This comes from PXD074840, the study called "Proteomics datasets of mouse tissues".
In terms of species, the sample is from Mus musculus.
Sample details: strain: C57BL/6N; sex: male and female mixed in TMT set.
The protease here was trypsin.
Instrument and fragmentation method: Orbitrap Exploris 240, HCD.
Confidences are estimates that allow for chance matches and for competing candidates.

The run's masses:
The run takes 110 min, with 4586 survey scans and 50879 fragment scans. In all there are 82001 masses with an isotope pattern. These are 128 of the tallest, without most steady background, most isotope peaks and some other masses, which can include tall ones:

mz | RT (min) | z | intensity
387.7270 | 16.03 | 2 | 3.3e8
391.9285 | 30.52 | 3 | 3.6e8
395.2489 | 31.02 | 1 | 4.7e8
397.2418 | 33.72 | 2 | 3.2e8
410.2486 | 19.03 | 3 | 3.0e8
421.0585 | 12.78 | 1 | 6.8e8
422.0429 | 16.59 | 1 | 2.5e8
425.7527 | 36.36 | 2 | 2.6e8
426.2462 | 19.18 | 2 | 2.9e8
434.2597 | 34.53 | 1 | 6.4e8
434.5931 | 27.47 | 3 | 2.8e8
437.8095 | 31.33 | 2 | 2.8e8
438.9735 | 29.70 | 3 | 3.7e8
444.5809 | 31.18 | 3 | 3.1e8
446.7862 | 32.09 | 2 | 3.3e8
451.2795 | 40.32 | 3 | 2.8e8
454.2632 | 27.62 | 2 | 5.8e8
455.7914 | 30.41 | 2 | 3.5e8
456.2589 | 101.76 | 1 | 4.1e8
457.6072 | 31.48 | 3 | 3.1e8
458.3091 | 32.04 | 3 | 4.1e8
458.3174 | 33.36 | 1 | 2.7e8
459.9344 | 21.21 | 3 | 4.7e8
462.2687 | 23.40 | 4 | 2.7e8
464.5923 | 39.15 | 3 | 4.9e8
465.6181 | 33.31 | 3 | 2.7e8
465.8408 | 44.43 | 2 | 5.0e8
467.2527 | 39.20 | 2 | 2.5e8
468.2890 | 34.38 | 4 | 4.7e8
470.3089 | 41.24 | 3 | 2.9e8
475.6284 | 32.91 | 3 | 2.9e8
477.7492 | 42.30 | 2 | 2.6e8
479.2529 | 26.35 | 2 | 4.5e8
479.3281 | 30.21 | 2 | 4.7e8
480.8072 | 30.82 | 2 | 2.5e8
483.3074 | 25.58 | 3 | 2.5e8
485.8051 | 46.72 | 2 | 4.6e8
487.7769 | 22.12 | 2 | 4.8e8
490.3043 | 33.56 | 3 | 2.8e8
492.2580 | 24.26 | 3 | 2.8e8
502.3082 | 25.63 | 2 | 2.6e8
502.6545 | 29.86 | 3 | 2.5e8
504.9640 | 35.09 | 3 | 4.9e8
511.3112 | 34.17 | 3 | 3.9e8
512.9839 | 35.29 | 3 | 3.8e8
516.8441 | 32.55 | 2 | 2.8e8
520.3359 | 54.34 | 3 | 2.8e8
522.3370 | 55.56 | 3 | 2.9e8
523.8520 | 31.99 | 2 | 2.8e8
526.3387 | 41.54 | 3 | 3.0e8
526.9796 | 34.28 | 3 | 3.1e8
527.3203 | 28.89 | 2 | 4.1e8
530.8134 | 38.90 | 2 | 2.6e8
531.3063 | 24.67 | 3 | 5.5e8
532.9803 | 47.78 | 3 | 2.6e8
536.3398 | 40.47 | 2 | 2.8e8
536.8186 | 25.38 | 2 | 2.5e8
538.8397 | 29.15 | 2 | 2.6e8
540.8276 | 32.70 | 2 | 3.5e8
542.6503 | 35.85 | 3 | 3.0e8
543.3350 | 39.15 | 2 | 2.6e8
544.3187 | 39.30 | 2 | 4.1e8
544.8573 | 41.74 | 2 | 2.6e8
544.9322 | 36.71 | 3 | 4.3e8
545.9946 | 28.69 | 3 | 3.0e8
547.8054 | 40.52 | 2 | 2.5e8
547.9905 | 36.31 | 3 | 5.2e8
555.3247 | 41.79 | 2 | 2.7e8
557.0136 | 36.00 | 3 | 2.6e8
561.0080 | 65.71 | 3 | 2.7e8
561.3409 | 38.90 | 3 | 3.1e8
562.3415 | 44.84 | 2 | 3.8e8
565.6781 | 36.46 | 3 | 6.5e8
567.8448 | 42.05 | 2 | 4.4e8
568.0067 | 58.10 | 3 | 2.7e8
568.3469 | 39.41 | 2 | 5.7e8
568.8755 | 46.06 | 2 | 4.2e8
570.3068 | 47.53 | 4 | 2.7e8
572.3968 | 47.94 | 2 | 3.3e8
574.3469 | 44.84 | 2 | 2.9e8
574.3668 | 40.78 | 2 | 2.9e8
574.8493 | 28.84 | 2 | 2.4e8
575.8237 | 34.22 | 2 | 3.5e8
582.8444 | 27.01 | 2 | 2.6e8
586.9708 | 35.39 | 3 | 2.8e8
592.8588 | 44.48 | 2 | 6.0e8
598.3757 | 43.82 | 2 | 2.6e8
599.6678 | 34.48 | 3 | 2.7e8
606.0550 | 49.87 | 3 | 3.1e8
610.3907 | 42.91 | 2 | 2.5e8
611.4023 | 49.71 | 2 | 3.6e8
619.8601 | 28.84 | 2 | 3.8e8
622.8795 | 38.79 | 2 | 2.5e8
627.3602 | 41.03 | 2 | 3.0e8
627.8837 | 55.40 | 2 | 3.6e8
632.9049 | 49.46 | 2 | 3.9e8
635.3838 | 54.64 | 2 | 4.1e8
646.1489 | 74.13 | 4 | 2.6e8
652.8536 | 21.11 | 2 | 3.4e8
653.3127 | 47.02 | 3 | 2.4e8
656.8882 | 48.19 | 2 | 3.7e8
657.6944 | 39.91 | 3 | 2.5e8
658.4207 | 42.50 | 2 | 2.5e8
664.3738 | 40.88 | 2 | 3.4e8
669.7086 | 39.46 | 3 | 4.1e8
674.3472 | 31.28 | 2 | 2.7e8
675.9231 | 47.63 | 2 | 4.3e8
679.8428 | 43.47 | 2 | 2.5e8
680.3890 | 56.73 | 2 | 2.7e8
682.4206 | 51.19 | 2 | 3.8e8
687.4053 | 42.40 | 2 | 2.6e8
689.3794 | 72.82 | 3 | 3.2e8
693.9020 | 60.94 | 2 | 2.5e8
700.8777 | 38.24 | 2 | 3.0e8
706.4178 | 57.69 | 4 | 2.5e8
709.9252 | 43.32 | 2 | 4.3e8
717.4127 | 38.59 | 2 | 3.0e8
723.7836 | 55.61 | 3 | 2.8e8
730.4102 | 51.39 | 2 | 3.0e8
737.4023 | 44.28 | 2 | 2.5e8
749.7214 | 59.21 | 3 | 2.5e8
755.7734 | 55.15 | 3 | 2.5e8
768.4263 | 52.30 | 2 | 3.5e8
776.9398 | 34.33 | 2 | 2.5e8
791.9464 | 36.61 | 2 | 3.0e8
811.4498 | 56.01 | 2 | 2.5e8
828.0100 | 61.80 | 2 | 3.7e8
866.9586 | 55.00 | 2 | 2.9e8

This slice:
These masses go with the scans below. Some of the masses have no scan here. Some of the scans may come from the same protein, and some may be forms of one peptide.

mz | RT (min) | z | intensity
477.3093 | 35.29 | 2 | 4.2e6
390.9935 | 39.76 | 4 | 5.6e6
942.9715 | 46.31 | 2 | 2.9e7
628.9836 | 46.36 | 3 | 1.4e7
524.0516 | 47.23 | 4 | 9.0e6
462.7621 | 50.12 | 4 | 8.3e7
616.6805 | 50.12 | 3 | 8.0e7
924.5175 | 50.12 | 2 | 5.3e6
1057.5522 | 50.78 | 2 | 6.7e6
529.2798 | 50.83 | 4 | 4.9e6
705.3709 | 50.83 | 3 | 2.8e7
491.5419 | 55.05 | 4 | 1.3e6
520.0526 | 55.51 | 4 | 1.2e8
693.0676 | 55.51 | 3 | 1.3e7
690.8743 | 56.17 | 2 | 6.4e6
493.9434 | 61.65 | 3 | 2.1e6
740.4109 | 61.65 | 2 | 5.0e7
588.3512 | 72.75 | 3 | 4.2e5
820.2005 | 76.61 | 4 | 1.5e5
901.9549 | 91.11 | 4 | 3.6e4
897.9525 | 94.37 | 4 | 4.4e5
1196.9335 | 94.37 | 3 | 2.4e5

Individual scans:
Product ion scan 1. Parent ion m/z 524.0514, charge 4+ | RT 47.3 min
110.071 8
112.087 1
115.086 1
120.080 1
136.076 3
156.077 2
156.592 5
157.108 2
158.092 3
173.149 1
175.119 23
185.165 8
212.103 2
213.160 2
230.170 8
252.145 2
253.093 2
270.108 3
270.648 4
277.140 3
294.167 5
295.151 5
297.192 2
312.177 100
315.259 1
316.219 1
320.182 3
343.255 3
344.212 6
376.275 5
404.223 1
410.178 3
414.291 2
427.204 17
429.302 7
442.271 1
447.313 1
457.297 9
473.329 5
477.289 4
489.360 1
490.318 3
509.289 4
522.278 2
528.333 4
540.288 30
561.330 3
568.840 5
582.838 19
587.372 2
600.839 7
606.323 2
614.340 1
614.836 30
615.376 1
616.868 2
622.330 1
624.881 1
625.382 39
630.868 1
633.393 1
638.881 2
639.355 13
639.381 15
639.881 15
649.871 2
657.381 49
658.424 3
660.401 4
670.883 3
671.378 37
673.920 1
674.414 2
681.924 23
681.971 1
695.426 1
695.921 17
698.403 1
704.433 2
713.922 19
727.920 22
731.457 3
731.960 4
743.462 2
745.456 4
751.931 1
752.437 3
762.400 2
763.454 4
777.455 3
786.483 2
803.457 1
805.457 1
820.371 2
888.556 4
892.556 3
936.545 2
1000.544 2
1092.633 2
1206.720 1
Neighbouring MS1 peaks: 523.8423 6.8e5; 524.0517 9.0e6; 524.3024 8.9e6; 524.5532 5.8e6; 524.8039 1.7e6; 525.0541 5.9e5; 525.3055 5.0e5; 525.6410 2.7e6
Call: (+229.16)-NIASM(+15.99)VRPGGLLVIDHR
Reliability: 99%
From: Glycine N-methyltransferase (Gnmt, Q9QXF8)
Fragment ions:
m/z 175.119: y1+ +R
m/z 312.177: y2+ +H
m/z 156.592: y2++
m/z 427.204: y3+ +D
m/z 540.288: y4+ +I
m/z 270.648: y4++
m/z 639.355: y5+ +V
m/z 320.182: y5++
m/z 752.437: y6+ +L
m/z 616.868: y11++
m/z 344.212: b1+ +(+229.16)-N
m/z 457.297: b2+ +I
m/z 528.333: b3+ +A
m/z 762.400: b5+ +SM(+15.99)
m/z 509.289: b7++ +VR
m/z 614.836: b10++ +PGG
m/z 671.378: b11++ +L
m/z 727.920: b12++ +L
m/z 777.455: b13++ +V
m/z 157.108: y1-H2O+
m/z 158.092: y1-NH3+
m/z 294.167: y2-H2O+
m/z 295.151: y2-NH3+
m/z 410.178: y3-NH3+
m/z 522.278: y4-H2O+
m/z 622.330: y5-NH3+
m/z 1000.544: b7-NH3+
m/z 606.323: b10-NH3++
m/z 316.219: a1+
m/z 429.302: a2+
m/z 698.403: precursor+++
m/z 185.165: int. LV-CO
m/z 212.103: int. PGG
m/z 213.160: int. LV
m/z 253.093: int. DH
m/z 110.071: immonium H
m/z 112.087: immonium R-NH3
m/z 230.170: whole tag

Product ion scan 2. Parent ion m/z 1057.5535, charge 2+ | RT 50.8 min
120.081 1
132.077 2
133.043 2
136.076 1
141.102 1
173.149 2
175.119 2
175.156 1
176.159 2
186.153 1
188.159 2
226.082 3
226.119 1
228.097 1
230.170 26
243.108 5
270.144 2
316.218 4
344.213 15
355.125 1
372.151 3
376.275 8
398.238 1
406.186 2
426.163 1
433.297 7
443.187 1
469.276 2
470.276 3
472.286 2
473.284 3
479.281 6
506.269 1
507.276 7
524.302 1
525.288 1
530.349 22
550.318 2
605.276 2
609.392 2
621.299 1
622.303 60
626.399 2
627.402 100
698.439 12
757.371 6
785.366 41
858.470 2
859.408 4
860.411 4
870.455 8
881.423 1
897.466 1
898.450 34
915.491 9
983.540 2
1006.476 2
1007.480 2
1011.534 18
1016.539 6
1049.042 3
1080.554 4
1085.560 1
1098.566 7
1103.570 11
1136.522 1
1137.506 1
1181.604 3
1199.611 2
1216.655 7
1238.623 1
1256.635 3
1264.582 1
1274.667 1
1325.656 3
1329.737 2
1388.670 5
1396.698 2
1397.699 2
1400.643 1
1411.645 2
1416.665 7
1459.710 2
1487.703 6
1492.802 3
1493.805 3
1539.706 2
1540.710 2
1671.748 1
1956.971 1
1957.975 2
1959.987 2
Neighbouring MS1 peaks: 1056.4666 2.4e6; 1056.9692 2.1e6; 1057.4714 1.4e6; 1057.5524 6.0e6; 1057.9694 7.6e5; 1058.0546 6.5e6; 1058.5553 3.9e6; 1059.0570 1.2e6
Call: (+229.16)-NYDYILSTGC(+57.02)APPGK(+229.16)
Reliability: 99%
From: Glycine N-methyltransferase (Gnmt, Q9QXF8)
Fragment ions:
m/z 376.275: y1+ +K(+229.16)
m/z 433.297: y2+ +G
m/z 530.349: y3+ +P
m/z 627.402: y4+ +P
m/z 698.439: y5+ +A
m/z 858.470: y6+ +C(+57.02)
m/z 915.491: y7+ +G
m/z 1016.539: y8+ +T
m/z 1103.570: y9+ +S
m/z 1216.655: y10+ +L
m/z 1329.737: y11+ +I
m/z 1492.802: y12+ +Y
m/z 344.213: b1+ +(+229.16)-N
m/z 507.276: b2+ +Y
m/z 622.303: b3+ +D
m/z 785.366: b4+ +Y
m/z 898.450: b5+ +I
m/z 1011.534: b6+ +L
m/z 1098.566: b7+ +S
m/z 1199.611: b8+ +T
m/z 1256.635: b9+ +G
m/z 1416.665: b10+ +C(+57.02)
m/z 1487.703: b11+ +A
m/z 609.392: y4-H2O+
m/z 1085.560: y9-H2O+
m/z 605.276: b3-NH3+
m/z 881.423: b5-NH3+
m/z 1080.554: b7-H2O+
m/z 1181.604: b8-H2O+
m/z 1238.623: b9-H2O+
m/z 316.218: a1+
m/z 479.281: a2+
m/z 757.371: a4+
m/z 870.455: a5+
m/z 983.540: a6+
m/z 1388.670: a10+
m/z 1459.710: a11+
m/z 1049.042: precursor-NH3++
m/z 133.043: immonium C(cam)
m/z 136.076: immonium Y
m/z 230.170: whole tag
m/z 1493.805: y12+ iso1

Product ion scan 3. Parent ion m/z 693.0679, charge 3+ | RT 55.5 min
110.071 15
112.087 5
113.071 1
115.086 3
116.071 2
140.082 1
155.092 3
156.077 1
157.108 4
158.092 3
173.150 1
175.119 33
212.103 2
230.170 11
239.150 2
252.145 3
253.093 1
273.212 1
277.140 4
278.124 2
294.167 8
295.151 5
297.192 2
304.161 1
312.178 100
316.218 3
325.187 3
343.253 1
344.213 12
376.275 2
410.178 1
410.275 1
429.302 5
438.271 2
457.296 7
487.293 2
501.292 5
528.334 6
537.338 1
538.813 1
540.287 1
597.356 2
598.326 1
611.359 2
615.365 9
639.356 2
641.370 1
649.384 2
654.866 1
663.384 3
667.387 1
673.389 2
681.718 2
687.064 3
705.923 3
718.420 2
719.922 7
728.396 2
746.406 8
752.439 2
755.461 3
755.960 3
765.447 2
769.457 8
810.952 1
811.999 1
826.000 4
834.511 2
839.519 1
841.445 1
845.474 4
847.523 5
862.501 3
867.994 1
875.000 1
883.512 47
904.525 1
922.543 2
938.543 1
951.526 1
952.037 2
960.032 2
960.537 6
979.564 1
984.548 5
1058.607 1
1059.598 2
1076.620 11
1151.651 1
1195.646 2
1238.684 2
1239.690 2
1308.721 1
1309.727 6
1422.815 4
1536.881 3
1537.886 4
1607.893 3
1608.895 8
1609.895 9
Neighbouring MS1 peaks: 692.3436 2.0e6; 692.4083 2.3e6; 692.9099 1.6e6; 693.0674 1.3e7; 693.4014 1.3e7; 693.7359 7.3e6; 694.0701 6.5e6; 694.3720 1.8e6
Compared with scan 1, the neutral mass is about 15.99 Da lighter. Shared peaks include that scan's b1+, b2+, b3+, y1+, y2+, y4+, y5+ and y6+. Moved by the same mass, divided by the ion's charge: that scan's b5+ to 746.406, b7++ to 501.292, b11++ to 663.384, b12++ to 719.922, b13++ to 769.457.
Call: (+229.16)-NIASMVRPGGLLVIDHR
Reliability: 99%
From: Glycine N-methyltransferase (Gnmt, Q9QXF8)
Fragment ions:
m/z 175.119: y1+ +R
m/z 312.178: y2+ +H
m/z 540.287: y4+ +ID
m/z 639.356: y5+ +V
m/z 752.439: y6+ +L
m/z 922.543: y8+ +GL
m/z 979.564: y9+ +G
m/z 1076.620: y10+ +P
m/z 538.813: y10++
m/z 810.952: y15++
m/z 344.213: b1+ +(+229.16)-N
m/z 457.296: b2+ +I
m/z 528.334: b3+ +A
m/z 615.365: b4+ +S
m/z 746.406: b5+ +M
m/z 845.474: b6+ +V
m/z 501.292: b7++ +R
m/z 663.384: b11++
m/z 719.922: b12++ +L
m/z 769.457: b13++ +V
m/z 826.000: b14++ +I
m/z 883.512: b15++ +D
m/z 952.037: b16++ +H
m/z 157.108: y1-H2O+
m/z 158.092: y1-NH3+
m/z 294.167: y2-H2O+
m/z 295.151: y2-NH3+
m/z 410.178: y3-NH3+
m/z 1058.607: y10-H2O+
m/z 1059.598: y10-NH3+
m/z 597.356: b4-H2O+
m/z 728.396: b5-H2O+
m/z 984.548: b7-NH3+
m/z 1195.646: b10-NH3+
m/z 598.326: b10-NH3++
m/z 1308.721: b11-NH3+
m/z 654.866: b11-NH3++
m/z 875.000: b15-NH3++
m/z 316.218: a1+
m/z 429.302: a2+
m/z 687.064: precursor-H2O+++
m/z 212.103: int. PGG
m/z 253.093: int. DH
m/z 325.187: int. PGGL
m/z 438.271: int. PGGLL
m/z 537.338: int. PGGLLV
m/z 110.071: immonium H
m/z 112.087: immonium R-NH3
m/z 230.170: whole tag

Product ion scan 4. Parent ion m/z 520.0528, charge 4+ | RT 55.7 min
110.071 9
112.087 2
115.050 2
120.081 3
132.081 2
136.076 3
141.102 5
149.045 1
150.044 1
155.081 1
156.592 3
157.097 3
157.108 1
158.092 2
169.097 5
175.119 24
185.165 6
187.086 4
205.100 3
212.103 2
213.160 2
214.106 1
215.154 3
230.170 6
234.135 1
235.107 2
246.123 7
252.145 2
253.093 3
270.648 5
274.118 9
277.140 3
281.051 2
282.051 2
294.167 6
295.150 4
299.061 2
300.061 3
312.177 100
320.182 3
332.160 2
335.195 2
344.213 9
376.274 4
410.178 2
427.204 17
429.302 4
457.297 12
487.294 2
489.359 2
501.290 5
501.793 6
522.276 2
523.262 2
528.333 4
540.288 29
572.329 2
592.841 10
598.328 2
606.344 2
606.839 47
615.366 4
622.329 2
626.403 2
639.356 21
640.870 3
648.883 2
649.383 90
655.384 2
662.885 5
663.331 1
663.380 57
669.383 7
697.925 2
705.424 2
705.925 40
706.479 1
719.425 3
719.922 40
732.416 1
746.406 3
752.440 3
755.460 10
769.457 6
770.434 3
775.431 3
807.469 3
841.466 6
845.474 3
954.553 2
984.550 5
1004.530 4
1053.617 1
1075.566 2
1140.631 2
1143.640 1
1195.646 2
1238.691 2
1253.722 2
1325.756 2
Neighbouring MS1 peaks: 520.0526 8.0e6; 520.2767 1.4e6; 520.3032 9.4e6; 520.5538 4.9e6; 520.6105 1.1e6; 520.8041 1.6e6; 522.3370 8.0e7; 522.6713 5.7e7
Same neutral mass as scan 3, in a different charge state and at about the same time. The peaks in common include that scan's b11++, b12++, b13++, y1+, y2+, y4+, y5+ and y6+.
Call: (+229.16)-NIASMVRPGGLLVIDHR
Reliability: 99%
From: Glycine N-methyltransferase (Gnmt, Q9QXF8)
Fragment ions:
m/z 175.119: y1+ +R
m/z 312.177: y2+ +H
m/z 156.592: y2++
m/z 427.204: y3+ +D
m/z 214.106: y3++
m/z 540.288: y4+ +I
m/z 270.648: y4++
m/z 639.356: y5+ +V
m/z 320.182: y5++
m/z 752.440: y6+ +L
m/z 775.431: y14++
m/z 344.213: b1+ +(+229.16)-N
m/z 457.297: b2+ +I
m/z 528.333: b3+ +A
m/z 615.366: b4+ +S
m/z 746.406: b5+ +M
m/z 845.474: b6+ +V
m/z 501.290: b7++ +R
m/z 606.839: b10++ +PGG
m/z 1325.756: b11+ +L
m/z 663.380: b11++
m/z 719.922: b12++ +L
m/z 769.457: b13++ +V
m/z 157.108: y1-H2O+
m/z 158.092: y1-NH3+
m/z 294.167: y2-H2O+
m/z 295.150: y2-NH3+
m/z 410.178: y3-NH3+
m/z 205.100: y3-H2O++
m/z 522.276: y4-H2O+
m/z 523.262: y4-NH3+
m/z 622.329: y5-NH3+
m/z 984.550: b7-NH3+
m/z 1195.646: b10-NH3+
m/z 598.328: b10-NH3++
m/z 429.302: a2+
m/z 115.050: int. GG
m/z 155.081: int. PG
m/z 185.165: int. LV-CO
m/z 212.103: int. PGG
m/z 213.160: int. LV
m/z 253.093: int. DH
m/z 110.071: immonium H
m/z 112.087: immonium R-NH3
m/z 230.170: whole tag

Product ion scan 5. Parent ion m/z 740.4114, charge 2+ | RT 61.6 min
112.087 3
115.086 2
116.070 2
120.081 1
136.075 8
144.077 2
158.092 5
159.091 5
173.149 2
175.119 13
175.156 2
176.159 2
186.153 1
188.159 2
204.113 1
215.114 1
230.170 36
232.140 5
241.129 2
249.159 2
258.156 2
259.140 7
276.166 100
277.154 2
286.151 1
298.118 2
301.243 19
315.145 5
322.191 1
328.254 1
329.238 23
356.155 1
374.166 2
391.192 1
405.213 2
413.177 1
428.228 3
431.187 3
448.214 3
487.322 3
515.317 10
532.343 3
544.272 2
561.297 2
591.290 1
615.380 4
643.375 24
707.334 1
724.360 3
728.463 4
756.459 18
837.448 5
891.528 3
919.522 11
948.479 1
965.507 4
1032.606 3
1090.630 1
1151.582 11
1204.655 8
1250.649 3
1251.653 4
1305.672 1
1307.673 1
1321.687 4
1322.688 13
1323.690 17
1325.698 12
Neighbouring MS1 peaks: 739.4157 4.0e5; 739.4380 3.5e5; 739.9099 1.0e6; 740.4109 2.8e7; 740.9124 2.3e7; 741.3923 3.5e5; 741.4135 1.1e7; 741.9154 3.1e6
Call: (+229.16)-VWQLYIGDTR
Reliability: 99%
From: Glycine N-methyltransferase (Gnmt, Q9QXF8)
Fragment ions:
m/z 175.119: y1+ +R
m/z 276.166: y2+ +T
m/z 391.192: y3+ +D
m/z 448.214: y4+ +G
m/z 561.297: y5+ +I
m/z 724.360: y6+ +Y
m/z 837.448: y7+ +L
m/z 965.507: y8+ +Q
m/z 1151.582: y9+ +W
m/z 329.238: b1+ +(+229.16)-V
m/z 515.317: b2+ +W
m/z 643.375: b3+ +Q
m/z 756.459: b4+ +L
m/z 919.522: b5+ +Y
m/z 1032.606: b6+ +I
m/z 1204.655: b8+ +GD
m/z 158.092: y1-NH3+
m/z 258.156: y2-H2O+
m/z 259.140: y2-NH3+
m/z 374.166: y3-NH3+
m/z 431.187: y4-NH3+
m/z 544.272: y5-NH3+
m/z 707.334: y6-NH3+
m/z 948.479: y8-NH3+
m/z 301.243: a1+
m/z 487.322: a2+
m/z 615.380: a3+
m/z 728.463: a4+
m/z 891.528: a5+
m/z 249.159: int. LY-CO
m/z 277.154: int. LY
m/z 315.145: int. WQ
m/z 405.213: int. QLY
m/z 428.228: int. WQL
m/z 591.290: int. WQLY
m/z 112.087: immonium R-NH3
m/z 136.075: immonium Y
m/z 159.091: immonium W
m/z 230.170: whole tag

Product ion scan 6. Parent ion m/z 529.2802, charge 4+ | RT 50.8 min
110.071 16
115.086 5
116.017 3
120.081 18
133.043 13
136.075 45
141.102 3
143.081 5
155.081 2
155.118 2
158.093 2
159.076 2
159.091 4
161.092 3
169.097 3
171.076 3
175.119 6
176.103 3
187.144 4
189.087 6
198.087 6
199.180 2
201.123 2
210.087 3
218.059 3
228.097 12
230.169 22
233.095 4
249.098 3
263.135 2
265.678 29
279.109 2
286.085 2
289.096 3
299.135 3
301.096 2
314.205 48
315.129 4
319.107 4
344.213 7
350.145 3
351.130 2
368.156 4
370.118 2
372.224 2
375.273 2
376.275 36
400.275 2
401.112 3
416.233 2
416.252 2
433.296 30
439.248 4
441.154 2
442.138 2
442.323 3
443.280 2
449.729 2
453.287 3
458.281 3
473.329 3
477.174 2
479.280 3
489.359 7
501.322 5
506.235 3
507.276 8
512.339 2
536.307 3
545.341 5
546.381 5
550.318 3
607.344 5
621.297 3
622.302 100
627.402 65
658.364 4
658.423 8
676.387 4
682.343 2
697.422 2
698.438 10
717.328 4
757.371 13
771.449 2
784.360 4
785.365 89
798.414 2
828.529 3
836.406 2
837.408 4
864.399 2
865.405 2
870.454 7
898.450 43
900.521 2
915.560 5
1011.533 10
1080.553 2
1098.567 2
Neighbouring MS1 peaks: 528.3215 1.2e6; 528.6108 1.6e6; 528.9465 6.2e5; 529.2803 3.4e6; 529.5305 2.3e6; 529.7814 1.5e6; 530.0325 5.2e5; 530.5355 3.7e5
The same neutral mass as scan 2, in a different charge state and at about the same time. Recurring here: scan 2's b4+, b5+, b6+, b7+, y1+, y2+, y4+ and y5+.
Call: (+229.16)-NYDYILSTGC(+57.02)APPGK(+229.16)
Reliability: 99%
From: Glycine N-methyltransferase (Gnmt, Q9QXF8)
Fragment ions:
m/z 376.275: y1+ +K(+229.16)
m/z 433.296: y2+ +G
m/z 265.678: y3++ +P
m/z 627.402: y4+ +P
m/z 314.205: y4++
m/z 698.438: y5+ +A
m/z 344.213: b1+ +(+229.16)-N
m/z 507.276: b2+ +Y
m/z 622.302: b3+ +D
m/z 785.365: b4+ +Y
m/z 898.450: b5+ +I
m/z 1011.533: b6+ +L
m/z 1098.567: b7+ +S
m/z 512.339: y3-H2O+
m/z 1080.553: b7-H2O+
m/z 479.280: a2+
m/z 757.371: a4+
m/z 870.454: a5+
m/z 141.102: int. AP-CO
m/z 155.081: int. PG
m/z 159.076: int. TG
m/z 161.092: int. ST-CO
m/z 169.097: int. AP
m/z 171.076: int. ST-H2O
m/z 189.087: int. ST
m/z 201.123: int. LS
m/z 218.059: int. GC(+57.02)
m/z 289.096: int. GC(+57.02)A
m/z 301.096: int. TGC(+57.02)-H2O
m/z 319.107: int. TGC(+57.02)
m/z 133.043: immonium C(cam)
m/z 136.075: immonium Y
m/z 230.169: whole tag

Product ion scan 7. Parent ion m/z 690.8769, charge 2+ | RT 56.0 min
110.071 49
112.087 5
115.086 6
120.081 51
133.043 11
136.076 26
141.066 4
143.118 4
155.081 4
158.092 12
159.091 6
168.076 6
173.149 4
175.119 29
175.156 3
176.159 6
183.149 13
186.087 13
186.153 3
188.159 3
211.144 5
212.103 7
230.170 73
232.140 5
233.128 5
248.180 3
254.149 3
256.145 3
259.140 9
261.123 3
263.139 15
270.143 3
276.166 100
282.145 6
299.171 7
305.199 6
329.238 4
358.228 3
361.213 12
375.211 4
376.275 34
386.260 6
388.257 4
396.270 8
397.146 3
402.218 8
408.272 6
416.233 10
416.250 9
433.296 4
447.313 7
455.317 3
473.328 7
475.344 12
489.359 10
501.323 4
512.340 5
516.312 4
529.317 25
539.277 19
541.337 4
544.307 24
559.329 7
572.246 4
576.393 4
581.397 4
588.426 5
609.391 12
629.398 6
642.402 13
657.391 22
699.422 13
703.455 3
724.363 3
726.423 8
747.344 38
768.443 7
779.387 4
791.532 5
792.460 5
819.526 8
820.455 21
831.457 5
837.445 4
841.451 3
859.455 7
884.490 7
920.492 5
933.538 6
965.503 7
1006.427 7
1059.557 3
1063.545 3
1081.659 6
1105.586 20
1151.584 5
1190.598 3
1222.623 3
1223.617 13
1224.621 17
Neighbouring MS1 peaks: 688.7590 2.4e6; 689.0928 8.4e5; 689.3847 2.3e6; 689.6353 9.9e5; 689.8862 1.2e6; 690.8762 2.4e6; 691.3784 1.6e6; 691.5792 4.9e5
Relative to scan 5, this peptide measures about 99.07 Da lighter. Shared peaks include scan 5's y1+, y2+, y6+, y7+ and y8+. Shifted by that mass: scan 5's b2+ to 416.250 (b1+ here), b3+ to 544.307 (b2+ here), b4+ to 657.391 (b3+ here), b5+ to 820.455 (b4+ here), b6+ to 933.538 (b5+ here).
Call: (+229.16)-WQLYIGDTR
Reliability: 99%
From: Glycine N-methyltransferase (Gnmt, Q9QXF8)
Fragment ions:
m/z 175.119: y1+ +R
m/z 276.166: y2+ +T
m/z 724.363: y6+
m/z 837.445: y7+ +L
m/z 965.503: y8+ +Q
m/z 416.250: b1+ +(+229.16)-W
m/z 544.307: b2+ +Q
m/z 657.391: b3+ +L
m/z 820.455: b4+ +Y
m/z 933.538: b5+ +I
m/z 1105.586: b7+ +GD
m/z 158.092: y1-NH3+
m/z 259.140: y2-NH3+
m/z 388.257: a1+
m/z 516.312: a2+
m/z 629.398: a3+
m/z 792.460: a4+
m/z 112.087: immonium R-NH3
m/z 136.076: immonium Y
m/z 159.091: immonium W
m/z 230.170: whole tag

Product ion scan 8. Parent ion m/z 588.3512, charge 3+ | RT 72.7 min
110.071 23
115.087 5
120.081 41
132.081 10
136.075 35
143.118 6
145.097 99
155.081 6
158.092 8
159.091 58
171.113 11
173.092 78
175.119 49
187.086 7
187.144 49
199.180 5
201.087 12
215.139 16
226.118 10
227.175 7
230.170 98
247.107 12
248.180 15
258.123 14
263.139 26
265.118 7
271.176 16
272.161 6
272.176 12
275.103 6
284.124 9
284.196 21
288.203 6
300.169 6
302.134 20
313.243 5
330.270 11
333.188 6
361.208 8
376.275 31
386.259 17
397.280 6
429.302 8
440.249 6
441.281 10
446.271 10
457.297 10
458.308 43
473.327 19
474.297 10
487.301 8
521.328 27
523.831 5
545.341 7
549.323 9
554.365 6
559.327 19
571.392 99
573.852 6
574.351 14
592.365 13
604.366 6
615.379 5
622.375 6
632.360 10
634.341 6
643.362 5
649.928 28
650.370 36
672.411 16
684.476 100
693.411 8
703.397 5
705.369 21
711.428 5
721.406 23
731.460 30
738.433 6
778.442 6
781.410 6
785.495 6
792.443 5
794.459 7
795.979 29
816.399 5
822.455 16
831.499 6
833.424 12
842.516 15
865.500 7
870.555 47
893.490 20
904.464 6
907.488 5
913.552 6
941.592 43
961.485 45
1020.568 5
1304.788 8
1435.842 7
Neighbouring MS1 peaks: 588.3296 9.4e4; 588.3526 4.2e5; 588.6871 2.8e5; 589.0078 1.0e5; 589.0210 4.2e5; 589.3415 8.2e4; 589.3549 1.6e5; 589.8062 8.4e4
Call: TAEYK(+229.16)AWLLGLLR
Reliability: 99%
From: Glycine N-methyltransferase (Gnmt, Q9QXF8)
Fragment ions:
m/z 175.119: y1+ +R
m/z 288.203: y2+ +L
m/z 458.308: y4+ +GL
m/z 571.392: y5+ +L
m/z 684.476: y6+ +L
m/z 870.555: y7+ +W
m/z 941.592: y8+ +A
m/z 649.928: y9++ +K(+229.16)
m/z 731.460: y10++ +Y
m/z 795.979: y11++ +E
m/z 831.499: y12++ +A
m/z 173.092: b2+ +TA
m/z 302.134: b3+ +E
m/z 822.455: b5+ +YK(+229.16)
m/z 893.490: b6+ +A
m/z 158.092: y1-NH3+
m/z 271.176: y2-NH3+
m/z 441.281: y4-NH3+
m/z 554.365: y5-NH3+
m/z 155.081: b2-H2O+
m/z 284.124: b3-H2O+
m/z 145.097: a2+
m/z 794.459: a5+
m/z 865.500: a6+
m/z 143.118: int. LG-CO
m/z 171.113: int. LG
m/z 199.180: int. LL-CO
m/z 201.087: int. AE
m/z 227.175: int. LL
m/z 258.123: int. AW
m/z 272.176: int. WL-CO
m/z 284.196: int. LLG
m/z 300.169: int. WL
m/z 397.280: int. LLGL
m/z 429.302: int. K(+229.16)A
m/z 521.328: int. YK(+229.16)
m/z 592.365: int. YK(+229.16)A
m/z 615.379: int. K(+229.16)AW
m/z 632.360: int. EYK(+229.16)-H2O
m/z 650.370: int. EYK(+229.16)
m/z 721.406: int. AEYK(+229.16)
m/z 778.442: int. YK(+229.16)AW
m/z 136.075: immonium Y
m/z 159.091: immonium W
m/z 230.170: whole tag

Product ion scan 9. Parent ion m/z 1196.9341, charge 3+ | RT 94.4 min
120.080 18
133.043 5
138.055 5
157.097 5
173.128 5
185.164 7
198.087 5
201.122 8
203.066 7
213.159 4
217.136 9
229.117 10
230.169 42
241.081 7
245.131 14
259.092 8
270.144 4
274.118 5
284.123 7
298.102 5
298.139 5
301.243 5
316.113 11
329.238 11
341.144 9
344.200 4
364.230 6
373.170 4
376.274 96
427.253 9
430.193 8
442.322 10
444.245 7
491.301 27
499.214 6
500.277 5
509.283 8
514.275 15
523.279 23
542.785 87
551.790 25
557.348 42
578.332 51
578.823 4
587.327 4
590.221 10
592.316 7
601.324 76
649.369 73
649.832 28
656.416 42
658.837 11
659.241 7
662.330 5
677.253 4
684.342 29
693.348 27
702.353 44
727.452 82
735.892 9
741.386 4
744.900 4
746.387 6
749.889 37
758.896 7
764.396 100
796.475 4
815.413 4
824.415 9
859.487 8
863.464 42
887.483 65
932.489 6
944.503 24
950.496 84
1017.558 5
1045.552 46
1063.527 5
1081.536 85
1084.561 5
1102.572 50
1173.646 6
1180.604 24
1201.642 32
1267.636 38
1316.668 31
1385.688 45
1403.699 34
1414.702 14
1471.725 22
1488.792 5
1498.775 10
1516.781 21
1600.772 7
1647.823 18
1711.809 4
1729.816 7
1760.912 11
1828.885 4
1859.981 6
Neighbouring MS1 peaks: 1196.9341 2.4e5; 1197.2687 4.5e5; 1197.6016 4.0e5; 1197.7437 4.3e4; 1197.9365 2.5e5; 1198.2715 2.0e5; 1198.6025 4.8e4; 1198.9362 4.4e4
Call: (+229.16)-VLDVAC(+57.02)GTGVDSIMLVEEGFSVMSVDASDK(+229.16)
Reliability: 99%
From: Glycine N-methyltransferase (Gnmt, Q9QXF8)
Fragment ions:
m/z 376.274: y1+ +K(+229.16)
m/z 491.301: y2+ +D
m/z 578.332: y3+ +S
m/z 649.369: y4+ +A
m/z 764.396: y5+ +D
m/z 863.464: y6+ +V
m/z 950.496: y7+ +S
m/z 1081.536: y8+ +M
m/z 1180.604: y9+ +V
m/z 1267.636: y10+ +S
m/z 1414.702: y11+ +F
m/z 1471.725: y12+ +G
m/z 1600.772: y13+ +E
m/z 1729.816: y14+ +E
m/z 1828.885: y15+ +V
m/z 329.238: b1+ +(+229.16)-V
m/z 442.322: b2+ +L
m/z 557.348: b3+ +D
m/z 656.416: b4+ +V
m/z 727.452: b5+ +A
m/z 887.483: b6+ +C(+57.02)
m/z 944.503: b7+ +G
m/z 1045.552: b8+ +T
m/z 1102.572: b9+ +G
m/z 1201.642: b10+ +V
m/z 1316.668: b11+ +D
m/z 1403.699: b12+ +S
m/z 1516.781: b13+ +I
m/z 1647.823: b14+ +M
m/z 1760.912: b15+ +L
m/z 1859.981: b16+ +V
m/z 746.387: y5-H2O+
m/z 932.489: y7-H2O+
m/z 1063.527: y8-H2O+
m/z 1711.809: y14-H2O+
m/z 1084.561: b9-H2O+
m/z 1385.688: b12-H2O+
m/z 1498.775: b13-H2O+
m/z 301.243: a1+
m/z 859.487: a6+
m/z 1017.558: a8+
m/z 1173.646: a10+
m/z 1488.792: a13+
m/z 157.097: int. GV
m/z 173.128: int. SI-CO
m/z 185.164: int. LV-CO
m/z 201.122: int. SI
m/z 203.066: int. DS
m/z 213.159: int. LV
m/z 217.136: int. IM-CO
m/z 229.117: int. LD
m/z 241.081: int. EE-H2O
m/z 245.131: int. IM
m/z 259.092: int. EE
m/z 298.102: int. EEG-H2O
m/z 316.113: int. EEG
m/z 344.200: int. MLV
m/z 373.170: int. TGVD
m/z 120.080: immonium F
m/z 133.043: immonium C(cam)
m/z 230.169: whole tag

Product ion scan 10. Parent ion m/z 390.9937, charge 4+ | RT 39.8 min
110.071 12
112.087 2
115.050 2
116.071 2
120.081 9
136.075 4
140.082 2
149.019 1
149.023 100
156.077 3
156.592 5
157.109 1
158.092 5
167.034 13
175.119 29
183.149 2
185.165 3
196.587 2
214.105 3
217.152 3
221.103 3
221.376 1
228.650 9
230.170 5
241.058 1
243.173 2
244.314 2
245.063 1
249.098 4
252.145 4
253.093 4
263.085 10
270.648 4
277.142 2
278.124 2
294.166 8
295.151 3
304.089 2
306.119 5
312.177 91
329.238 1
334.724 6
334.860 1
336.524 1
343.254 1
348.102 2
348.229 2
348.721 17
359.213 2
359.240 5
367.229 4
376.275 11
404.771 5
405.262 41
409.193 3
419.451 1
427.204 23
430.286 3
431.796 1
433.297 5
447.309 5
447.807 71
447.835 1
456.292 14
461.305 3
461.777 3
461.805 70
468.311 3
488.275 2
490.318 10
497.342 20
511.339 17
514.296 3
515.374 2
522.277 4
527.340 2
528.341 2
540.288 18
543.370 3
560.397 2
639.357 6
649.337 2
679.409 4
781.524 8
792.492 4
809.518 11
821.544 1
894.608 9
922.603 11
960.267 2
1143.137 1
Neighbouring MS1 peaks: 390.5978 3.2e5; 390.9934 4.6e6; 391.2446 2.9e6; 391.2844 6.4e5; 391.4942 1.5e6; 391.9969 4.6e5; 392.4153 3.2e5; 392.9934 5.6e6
Compared with scan 3, the neutral mass is about 516.24 Da lighter. The peaks in common include scan 3's y1+, y2+, y4+ and y5+. Shifted by that mass, divided by the ion's charge: that scan's b6+ to 329.238 (b1+ here), b7++ to 243.173 (b2++ here), b11++ to 405.262 (b6++ here), b12++ to 461.805 (b7++ here), b13++ to 511.339 (b8++ here).
Call: (+229.16)-VRPGGLLVIDHR
Reliability: 99%
From: Glycine N-methyltransferase (Gnmt, Q9QXF8)
Fragment ions:
m/z 175.119: y1+ +R
m/z 312.177: y2+ +H
m/z 156.592: y2++
m/z 427.204: y3+ +D
m/z 214.105: y3++
m/z 540.288: y4+ +I
m/z 270.648: y4++
m/z 639.357: y5+ +V
m/z 461.777: y8++ +GLL
m/z 329.238: b1+ +(+229.16)-V
m/z 243.173: b2++ +R
m/z 348.721: b5++ +PGG
m/z 809.518: b6+ +L
m/z 405.262: b6++
m/z 922.603: b7+ +L
m/z 461.805: b7++
m/z 511.339: b8++ +V
m/z 157.109: y1-H2O+
m/z 158.092: y1-NH3+
m/z 294.166: y2-H2O+
m/z 295.151: y2-NH3+
m/z 409.193: y3-H2O+
m/z 522.277: y4-H2O+
m/z 468.311: b2-NH3+
m/z 679.409: b5-NH3+
m/z 792.492: b6-NH3+
m/z 781.524: a6+
m/z 894.608: a7+
m/z 115.050: int. GG
m/z 253.093: int. DH
m/z 110.071: immonium H
m/z 112.087: immonium R-NH3
m/z 230.170: whole tag

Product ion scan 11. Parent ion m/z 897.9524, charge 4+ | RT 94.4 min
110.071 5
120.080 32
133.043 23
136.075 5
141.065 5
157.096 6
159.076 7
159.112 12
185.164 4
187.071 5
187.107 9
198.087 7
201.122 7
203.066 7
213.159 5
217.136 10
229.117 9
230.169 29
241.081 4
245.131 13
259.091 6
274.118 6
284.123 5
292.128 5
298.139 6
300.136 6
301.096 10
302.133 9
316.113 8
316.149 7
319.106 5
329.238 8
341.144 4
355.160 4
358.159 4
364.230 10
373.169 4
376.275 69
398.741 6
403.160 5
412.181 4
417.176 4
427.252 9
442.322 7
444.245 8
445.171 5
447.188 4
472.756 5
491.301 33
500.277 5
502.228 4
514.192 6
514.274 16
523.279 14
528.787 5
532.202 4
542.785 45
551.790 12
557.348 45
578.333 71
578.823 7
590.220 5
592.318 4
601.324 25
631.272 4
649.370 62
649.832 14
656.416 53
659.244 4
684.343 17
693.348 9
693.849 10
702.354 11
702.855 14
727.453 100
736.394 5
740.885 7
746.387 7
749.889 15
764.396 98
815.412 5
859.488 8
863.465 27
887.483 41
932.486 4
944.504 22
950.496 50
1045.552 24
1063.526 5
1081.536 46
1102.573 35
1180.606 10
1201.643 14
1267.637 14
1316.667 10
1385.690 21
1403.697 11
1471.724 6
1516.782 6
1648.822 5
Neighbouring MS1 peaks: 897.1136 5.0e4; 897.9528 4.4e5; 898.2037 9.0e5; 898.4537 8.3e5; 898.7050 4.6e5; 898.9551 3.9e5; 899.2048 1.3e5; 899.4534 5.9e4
The same neutral mass as scan 9, in a different charge state and at about the same time. Recurring here: scan 9's y4+, y5+, y6+, y7+, y8+, y9+, y10+ and y12+.
Call: (+229.16)-VLDVAC(+57.02)GTGVDSIMLVEEGFSVMSVDASDK(+229.16)
Reliability: 99%
From: Glycine N-methyltransferase (Gnmt, Q9QXF8)
Fragment ions:
m/z 376.275: y1+ +K(+229.16)
m/z 491.301: y2+ +D
m/z 578.333: y3+ +S
m/z 649.370: y4+ +A
m/z 764.396: y5+ +D
m/z 863.465: y6+ +V
m/z 950.496: y7+ +S
m/z 1081.536: y8+ +M
m/z 1180.606: y9+ +V
m/z 1267.637: y10+ +S
m/z 1471.724: y12+ +GF
m/z 329.238: b1+ +(+229.16)-V
m/z 442.322: b2+ +L
m/z 557.348: b3+ +D
m/z 656.416: b4+ +V
m/z 727.453: b5+ +A
m/z 887.483: b6+ +C(+57.02)
m/z 944.504: b7+ +G
m/z 1045.552: b8+ +T
m/z 1102.573: b9+ +G
m/z 1201.643: b10+ +V
m/z 1316.667: b11+ +D
m/z 1403.697: b12+ +S
m/z 1516.782: b13+ +I
m/z 746.387: y5-H2O+
m/z 932.486: y7-H2O+
m/z 1063.526: y8-H2O+
m/z 1385.690: b12-H2O+
m/z 859.488: a6+
m/z 141.065: int. GT-H2O
m/z 157.096: int. GV
m/z 159.076: int. GT
m/z 159.112: int. SV-CO
m/z 185.164: int. LV-CO
m/z 187.071: int. EG
m/z 187.107: int. SV
m/z 201.122: int. SI
m/z 203.066: int. DS
m/z 213.159: int. LV
m/z 217.136: int. IM-CO
m/z 229.117: int. LD
m/z 241.081: int. EE-H2O
m/z 245.131: int. IM
m/z 259.091: int. EE
m/z 274.118: int. GFS-H2O
m/z 284.123: int. VDS-H2O
m/z 292.128: int. GFS
m/z 298.139: int. DSI-H2O
m/z 301.096: int. C(+57.02)GT-H2O
m/z 302.133: int. VDS
m/z 316.113: int. EEG
m/z 316.149: int. DSI
m/z 319.106: int. C(+57.02)GT
m/z 358.159: int. VEE
m/z 373.169: int. TGVD
m/z 447.188: int. DSIM
m/z 120.080: immonium F
m/z 133.043: immonium C(cam)
m/z 230.169: whole tag

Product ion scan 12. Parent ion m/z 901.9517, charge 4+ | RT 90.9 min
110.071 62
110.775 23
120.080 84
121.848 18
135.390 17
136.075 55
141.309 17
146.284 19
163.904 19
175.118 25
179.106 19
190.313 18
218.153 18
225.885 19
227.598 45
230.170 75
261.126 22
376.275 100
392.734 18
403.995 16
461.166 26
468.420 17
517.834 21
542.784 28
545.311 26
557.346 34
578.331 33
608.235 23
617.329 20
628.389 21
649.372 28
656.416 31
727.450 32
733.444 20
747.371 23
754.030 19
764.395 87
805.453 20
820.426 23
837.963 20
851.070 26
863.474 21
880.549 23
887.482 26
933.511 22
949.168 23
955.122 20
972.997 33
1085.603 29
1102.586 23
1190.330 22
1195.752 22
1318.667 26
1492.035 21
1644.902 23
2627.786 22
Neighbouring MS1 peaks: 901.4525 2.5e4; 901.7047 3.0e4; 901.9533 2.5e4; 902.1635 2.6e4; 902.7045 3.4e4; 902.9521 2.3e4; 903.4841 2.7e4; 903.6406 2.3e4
Compared with scan 11, this peptide measures about 16.00 Da heavier. Recurring here: that scan's b5+, b6+, b9+, y1+, y3+, y4+, y5+ and y6+.
Call: (+229.16)-VLDVAC(+57.02)GTGVDSIMLVEEGFSVM(+15.99)SVDASDK(+229.16)
Reliability: 55%
Could also be: (+229.16)-VLDVAC(+57.02)GTGVDSIM(+15.99)LVEEGFSVMSVDASDK(+229.16) (35%)
The fragments leave the site open.
From: Glycine N-methyltransferase (Gnmt, Q9QXF8)
Fragment ions (first sequence):
m/z 376.275: y1+ +K(+229.16)
m/z 578.331: y3+ +SD
m/z 649.372: y4+ +A
m/z 764.395: y5+ +D
m/z 863.474: y6+ +V
m/z 557.346: b3+ +(+229.16)-VLD
m/z 656.416: b4+ +V
m/z 727.450: b5+ +A
m/z 887.482: b6+ +C(+57.02)
m/z 1102.586: b9+ +GTG
m/z 747.371: y5-NH3+
m/z 120.080: immonium F
m/z 230.170: whole tag

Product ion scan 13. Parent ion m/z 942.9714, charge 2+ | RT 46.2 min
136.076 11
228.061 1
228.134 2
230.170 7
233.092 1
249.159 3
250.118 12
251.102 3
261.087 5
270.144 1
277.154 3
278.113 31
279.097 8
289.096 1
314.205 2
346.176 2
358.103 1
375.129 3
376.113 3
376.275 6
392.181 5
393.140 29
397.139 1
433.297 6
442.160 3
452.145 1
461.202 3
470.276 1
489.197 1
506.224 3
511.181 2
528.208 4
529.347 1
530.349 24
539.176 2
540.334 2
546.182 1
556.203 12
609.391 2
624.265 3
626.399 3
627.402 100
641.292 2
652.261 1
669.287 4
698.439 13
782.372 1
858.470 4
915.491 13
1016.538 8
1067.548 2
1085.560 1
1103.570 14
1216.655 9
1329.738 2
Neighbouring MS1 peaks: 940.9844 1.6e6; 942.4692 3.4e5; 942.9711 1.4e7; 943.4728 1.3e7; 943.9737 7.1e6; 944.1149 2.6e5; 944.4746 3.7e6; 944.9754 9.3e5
Relative to scan 6, this peptide measures about 229.16 Da lighter. Shared peaks include scan 6's y1+, y2+, y4+ and y5+. Shifted by that mass: scan 6's b2+ to 278.113, b3+ to 393.140, b4+ to 556.203, b5+ to 669.287, b6+ to 782.372.
Call: NYDYILSTGC(+57.02)APPGK(+229.16)
Reliability: 99%
From: Glycine N-methyltransferase (Gnmt, Q9QXF8)
Fragment ions:
m/z 376.275: y1+ +K(+229.16)
m/z 433.297: y2+ +G
m/z 530.349: y3+ +P
m/z 627.402: y4+ +P
m/z 698.439: y5+ +A
m/z 858.470: y6+ +C(+57.02)
m/z 915.491: y7+ +G
m/z 1016.538: y8+ +T
m/z 1103.570: y9+ +S
m/z 1216.655: y10+ +L
m/z 1329.738: y11+ +I
m/z 278.113: b2+ +NY
m/z 393.140: b3+ +D
m/z 556.203: b4+ +Y
m/z 669.287: b5+ +I
m/z 782.372: b6+ +L
m/z 609.391: y4-H2O+
m/z 1085.560: y9-H2O+
m/z 261.087: b2-NH3+
m/z 375.129: b3-H2O+
m/z 376.113: b3-NH3+
m/z 539.176: b4-NH3+
m/z 652.261: b5-NH3+
m/z 250.118: a2+
m/z 528.208: a4+
m/z 641.292: a5+
m/z 249.159: int. YI-CO
m/z 251.102: int. YD-CO
m/z 277.154: int. YI
m/z 279.097: int. YD
m/z 289.096: int. GC(+57.02)A
m/z 314.205: int. ILS
m/z 392.181: int. DYI
m/z 442.160: int. YDY
m/z 136.076: immonium Y
m/z 230.170: whole tag

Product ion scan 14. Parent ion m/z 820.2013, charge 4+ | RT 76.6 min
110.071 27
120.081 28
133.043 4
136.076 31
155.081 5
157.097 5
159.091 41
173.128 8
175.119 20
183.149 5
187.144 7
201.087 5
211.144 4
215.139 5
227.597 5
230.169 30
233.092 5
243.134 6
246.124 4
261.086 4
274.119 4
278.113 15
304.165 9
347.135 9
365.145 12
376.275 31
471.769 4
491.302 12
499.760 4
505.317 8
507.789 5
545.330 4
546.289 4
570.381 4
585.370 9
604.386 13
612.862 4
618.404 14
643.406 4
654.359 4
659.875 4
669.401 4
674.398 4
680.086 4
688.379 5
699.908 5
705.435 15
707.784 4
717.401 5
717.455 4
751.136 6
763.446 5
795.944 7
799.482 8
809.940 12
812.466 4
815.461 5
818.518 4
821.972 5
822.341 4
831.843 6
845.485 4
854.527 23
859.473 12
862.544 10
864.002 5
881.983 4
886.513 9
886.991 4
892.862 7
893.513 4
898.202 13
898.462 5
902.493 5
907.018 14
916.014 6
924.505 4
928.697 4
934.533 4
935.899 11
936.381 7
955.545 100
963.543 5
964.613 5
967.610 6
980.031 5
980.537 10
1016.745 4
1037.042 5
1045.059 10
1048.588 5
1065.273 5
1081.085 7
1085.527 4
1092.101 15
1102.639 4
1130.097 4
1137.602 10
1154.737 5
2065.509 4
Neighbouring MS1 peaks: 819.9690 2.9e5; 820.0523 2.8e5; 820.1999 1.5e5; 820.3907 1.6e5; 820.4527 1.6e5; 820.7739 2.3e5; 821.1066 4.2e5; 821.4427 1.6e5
Call: (+229.16)-RK(+229.16)EPSFDNWVIEEANWLTLDK(+229.16)
Reliability: 99%
From: Glycine N-methyltransferase (Gnmt, Q9QXF8)
Fragment ions:
m/z 376.275: y1+ +K(+229.16)
m/z 491.302: y2+ +D
m/z 604.386: y3+ +L
m/z 705.435: y4+ +T
m/z 818.518: y5+ +L
m/z 659.875: b7++
m/z 809.940: b9++ +NW
m/z 859.473: b10++ +V
m/z 916.014: b11++ +I
m/z 980.537: b12++ +E
m/z 1045.059: b13++ +E
m/z 1137.602: b15++ +AN
m/z 907.018: b11-H2O++
m/z 120.081: immonium F
m/z 159.091: immonium W
m/z 230.169: whole tag

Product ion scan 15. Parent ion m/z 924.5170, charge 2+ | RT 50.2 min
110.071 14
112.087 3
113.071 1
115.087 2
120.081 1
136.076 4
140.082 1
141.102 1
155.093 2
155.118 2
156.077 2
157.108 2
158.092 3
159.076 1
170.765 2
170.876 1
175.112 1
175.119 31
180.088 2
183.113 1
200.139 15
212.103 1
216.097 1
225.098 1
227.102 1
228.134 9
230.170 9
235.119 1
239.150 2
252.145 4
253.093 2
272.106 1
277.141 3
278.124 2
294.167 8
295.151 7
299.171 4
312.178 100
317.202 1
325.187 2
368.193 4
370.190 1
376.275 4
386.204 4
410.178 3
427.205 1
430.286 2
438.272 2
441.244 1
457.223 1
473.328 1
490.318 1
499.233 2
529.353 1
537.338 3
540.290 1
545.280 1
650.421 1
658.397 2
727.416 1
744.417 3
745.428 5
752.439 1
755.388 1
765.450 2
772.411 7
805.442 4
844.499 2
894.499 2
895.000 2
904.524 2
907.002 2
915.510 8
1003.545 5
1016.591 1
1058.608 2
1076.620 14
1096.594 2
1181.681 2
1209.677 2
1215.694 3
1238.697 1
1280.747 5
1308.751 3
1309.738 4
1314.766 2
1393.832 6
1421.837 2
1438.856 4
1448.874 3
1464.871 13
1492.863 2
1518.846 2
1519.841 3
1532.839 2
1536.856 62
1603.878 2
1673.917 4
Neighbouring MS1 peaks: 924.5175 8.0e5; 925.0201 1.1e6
Relative to scan 3, this peptide measures about 229.16 Da lighter. The peaks in common include that scan's y1+, y2+, y4+, y6+ and y10+. Shifted by that mass: that scan's b2+ to 228.134, b3+ to 299.171, b4+ to 386.204.
Call: NIASMVRPGGLLVIDHR
Reliability: 99%
From: Glycine N-methyltransferase (Gnmt, Q9QXF8)
Fragment ions:
m/z 175.119: y1+ +R
m/z 312.178: y2+ +H
m/z 427.205: y3+ +D
m/z 540.290: y4+ +I
m/z 752.439: y6+ +LV
m/z 1076.620: y10+
m/z 228.134: b2+ +NI
m/z 299.171: b3+ +A
m/z 386.204: b4+ +S
m/z 772.411: b7+ +MVR
m/z 1096.594: b11+
m/z 1209.677: b12+ +L
m/z 1308.751: b13+ +V
m/z 1421.837: b14+ +I
m/z 1536.856: b15+ +D
m/z 1673.917: b16+ +H
m/z 157.108: y1-H2O+
m/z 158.092: y1-NH3+
m/z 294.167: y2-H2O+
m/z 295.151: y2-NH3+
m/z 410.178: y3-NH3+
m/z 1058.608: y10-H2O+
m/z 1215.694: y11-NH3+
m/z 1314.766: y12-NH3+
m/z 1532.839: y14-NH3+
m/z 1603.878: y15-NH3+
m/z 368.193: b4-H2O+
m/z 499.233: b5-H2O+
m/z 755.388: b7-NH3+
m/z 1518.846: b15-H2O+
m/z 1519.841: b15-NH3+
m/z 200.139: a2+
m/z 744.417: a7+
m/z 1181.681: a12+
m/z 1280.747: a13+
m/z 1393.832: a14+
m/z 915.510: precursor-H2O++
m/z 159.076: int. AS
m/z 212.103: int. PGG
m/z 225.098: int. DH-CO
m/z 253.093: int. DH
m/z 325.187: int. PGGL
m/z 438.272: int. PGGLL
m/z 537.338: int. PGGLLV
m/z 110.071: immonium H
m/z 112.087: immonium R-NH3

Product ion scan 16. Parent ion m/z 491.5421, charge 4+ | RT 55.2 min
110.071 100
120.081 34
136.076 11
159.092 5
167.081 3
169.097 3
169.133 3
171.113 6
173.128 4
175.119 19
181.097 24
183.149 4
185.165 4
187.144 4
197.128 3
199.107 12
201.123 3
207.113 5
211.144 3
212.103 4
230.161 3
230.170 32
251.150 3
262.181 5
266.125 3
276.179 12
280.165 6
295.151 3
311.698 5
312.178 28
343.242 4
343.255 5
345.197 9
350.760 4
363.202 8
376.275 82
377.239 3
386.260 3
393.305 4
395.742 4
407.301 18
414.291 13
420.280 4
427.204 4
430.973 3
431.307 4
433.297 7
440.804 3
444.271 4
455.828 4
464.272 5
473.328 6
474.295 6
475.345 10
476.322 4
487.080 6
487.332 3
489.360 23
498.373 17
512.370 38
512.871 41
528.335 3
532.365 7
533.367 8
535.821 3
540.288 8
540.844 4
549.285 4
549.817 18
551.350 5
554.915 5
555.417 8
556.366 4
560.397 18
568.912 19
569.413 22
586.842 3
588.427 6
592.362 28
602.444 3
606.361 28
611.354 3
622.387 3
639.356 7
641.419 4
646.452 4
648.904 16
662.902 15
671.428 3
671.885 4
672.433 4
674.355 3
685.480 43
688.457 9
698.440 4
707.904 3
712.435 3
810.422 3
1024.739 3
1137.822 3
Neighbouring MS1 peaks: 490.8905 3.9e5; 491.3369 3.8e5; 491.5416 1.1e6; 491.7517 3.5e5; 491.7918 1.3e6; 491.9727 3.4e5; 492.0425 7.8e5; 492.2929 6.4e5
Compared with scan 3, this peptide measures about 114.04 Da lighter. The peaks in common include that scan's y1+, y2+, y4+ and y5+. Shifted by that mass, divided by the ion's charge: scan 3's b2+ to 343.255 (b1+ here), b3+ to 414.291 (b2+ here), b7++ to 444.271 (b6++ here), b11++ to 606.361 (b10++ here), b12++ to 662.902 (b11++ here).
Call: (+229.16)-IASMVRPGGLLVIDHR
Reliability: 99%
From: Glycine N-methyltransferase (Gnmt, Q9QXF8)
Fragment ions:
m/z 175.119: y1+ +R
m/z 312.178: y2+ +H
m/z 427.204: y3+ +D
m/z 540.288: y4+ +I
m/z 639.356: y5+ +V
m/z 343.255: b1+ +(+229.16)-I
m/z 414.291: b2+ +A
m/z 444.271: b6++
m/z 549.817: b9++ +PGG
m/z 606.361: b10++ +L
m/z 662.902: b11++ +L
m/z 712.435: b12++ +V
m/z 295.151: y2-NH3+
m/z 473.328: a3+
m/z 212.103: int. PGG
m/z 110.071: immonium H
m/z 230.170: whole tag

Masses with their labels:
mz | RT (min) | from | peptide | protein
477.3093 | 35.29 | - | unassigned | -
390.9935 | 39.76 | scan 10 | (+229.16)-VRPGGLLVIDHR | Gnmt
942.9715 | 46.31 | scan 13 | NYDYILSTGC(+57.02)APPGK(+229.16) | Gnmt
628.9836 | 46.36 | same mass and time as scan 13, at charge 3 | NYDYILSTGC(+57.02)APPGK(+229.16) | Gnmt
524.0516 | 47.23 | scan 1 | (+229.16)-NIASM(+15.99)VRPGGLLVIDHR | Gnmt
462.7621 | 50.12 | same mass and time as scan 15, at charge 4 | NIASMVRPGGLLVIDHR | Gnmt
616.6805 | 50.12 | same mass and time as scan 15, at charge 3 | NIASMVRPGGLLVIDHR | Gnmt
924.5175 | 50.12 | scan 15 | NIASMVRPGGLLVIDHR | Gnmt
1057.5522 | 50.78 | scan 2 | (+229.16)-NYDYILSTGC(+57.02)APPGK(+229.16) | Gnmt
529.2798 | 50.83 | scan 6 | (+229.16)-NYDYILSTGC(+57.02)APPGK(+229.16) | Gnmt
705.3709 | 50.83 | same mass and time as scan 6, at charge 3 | (+229.16)-NYDYILSTGC(+57.02)APPGK(+229.16) | Gnmt
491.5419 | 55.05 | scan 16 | (+229.16)-IASMVRPGGLLVIDHR | Gnmt
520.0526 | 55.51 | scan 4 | (+229.16)-NIASMVRPGGLLVIDHR | Gnmt
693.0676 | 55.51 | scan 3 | (+229.16)-NIASMVRPGGLLVIDHR | Gnmt
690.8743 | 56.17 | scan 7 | (+229.16)-WQLYIGDTR | Gnmt
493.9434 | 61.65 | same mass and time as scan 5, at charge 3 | (+229.16)-VWQLYIGDTR | Gnmt
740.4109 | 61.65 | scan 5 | (+229.16)-VWQLYIGDTR | Gnmt
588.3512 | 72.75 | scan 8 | TAEYK(+229.16)AWLLGLLR | Gnmt
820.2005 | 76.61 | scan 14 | (+229.16)-RK(+229.16)EPSFDNWVIEEANWLTLDK(+229.16) | Gnmt
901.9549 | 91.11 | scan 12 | (+229.16)-VLDVAC(+57.02)GTGVDSIMLVEEGFSVM(+15.99)SVDASDK(+229.16) (site uncertain) | Gnmt
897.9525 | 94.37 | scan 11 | (+229.16)-VLDVAC(+57.02)GTGVDSIMLVEEGFSVMSVDASDK(+229.16) | Gnmt
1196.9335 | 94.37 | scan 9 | (+229.16)-VLDVAC(+57.02)GTGVDSIMLVEEGFSVMSVDASDK(+229.16) | Gnmt

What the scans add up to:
- Scans 1, 2, 3, 4, 5, 6, 7, 8, 9, 10, 11, 12, 13, 14, 15 and 16: 9 peptides of Glycine N-methyltransferase (Gnmt, Q9QXF8). These scans cover residues 30-39, 42-54, 61-90, 103-123 and 160-191 of its 293 residues.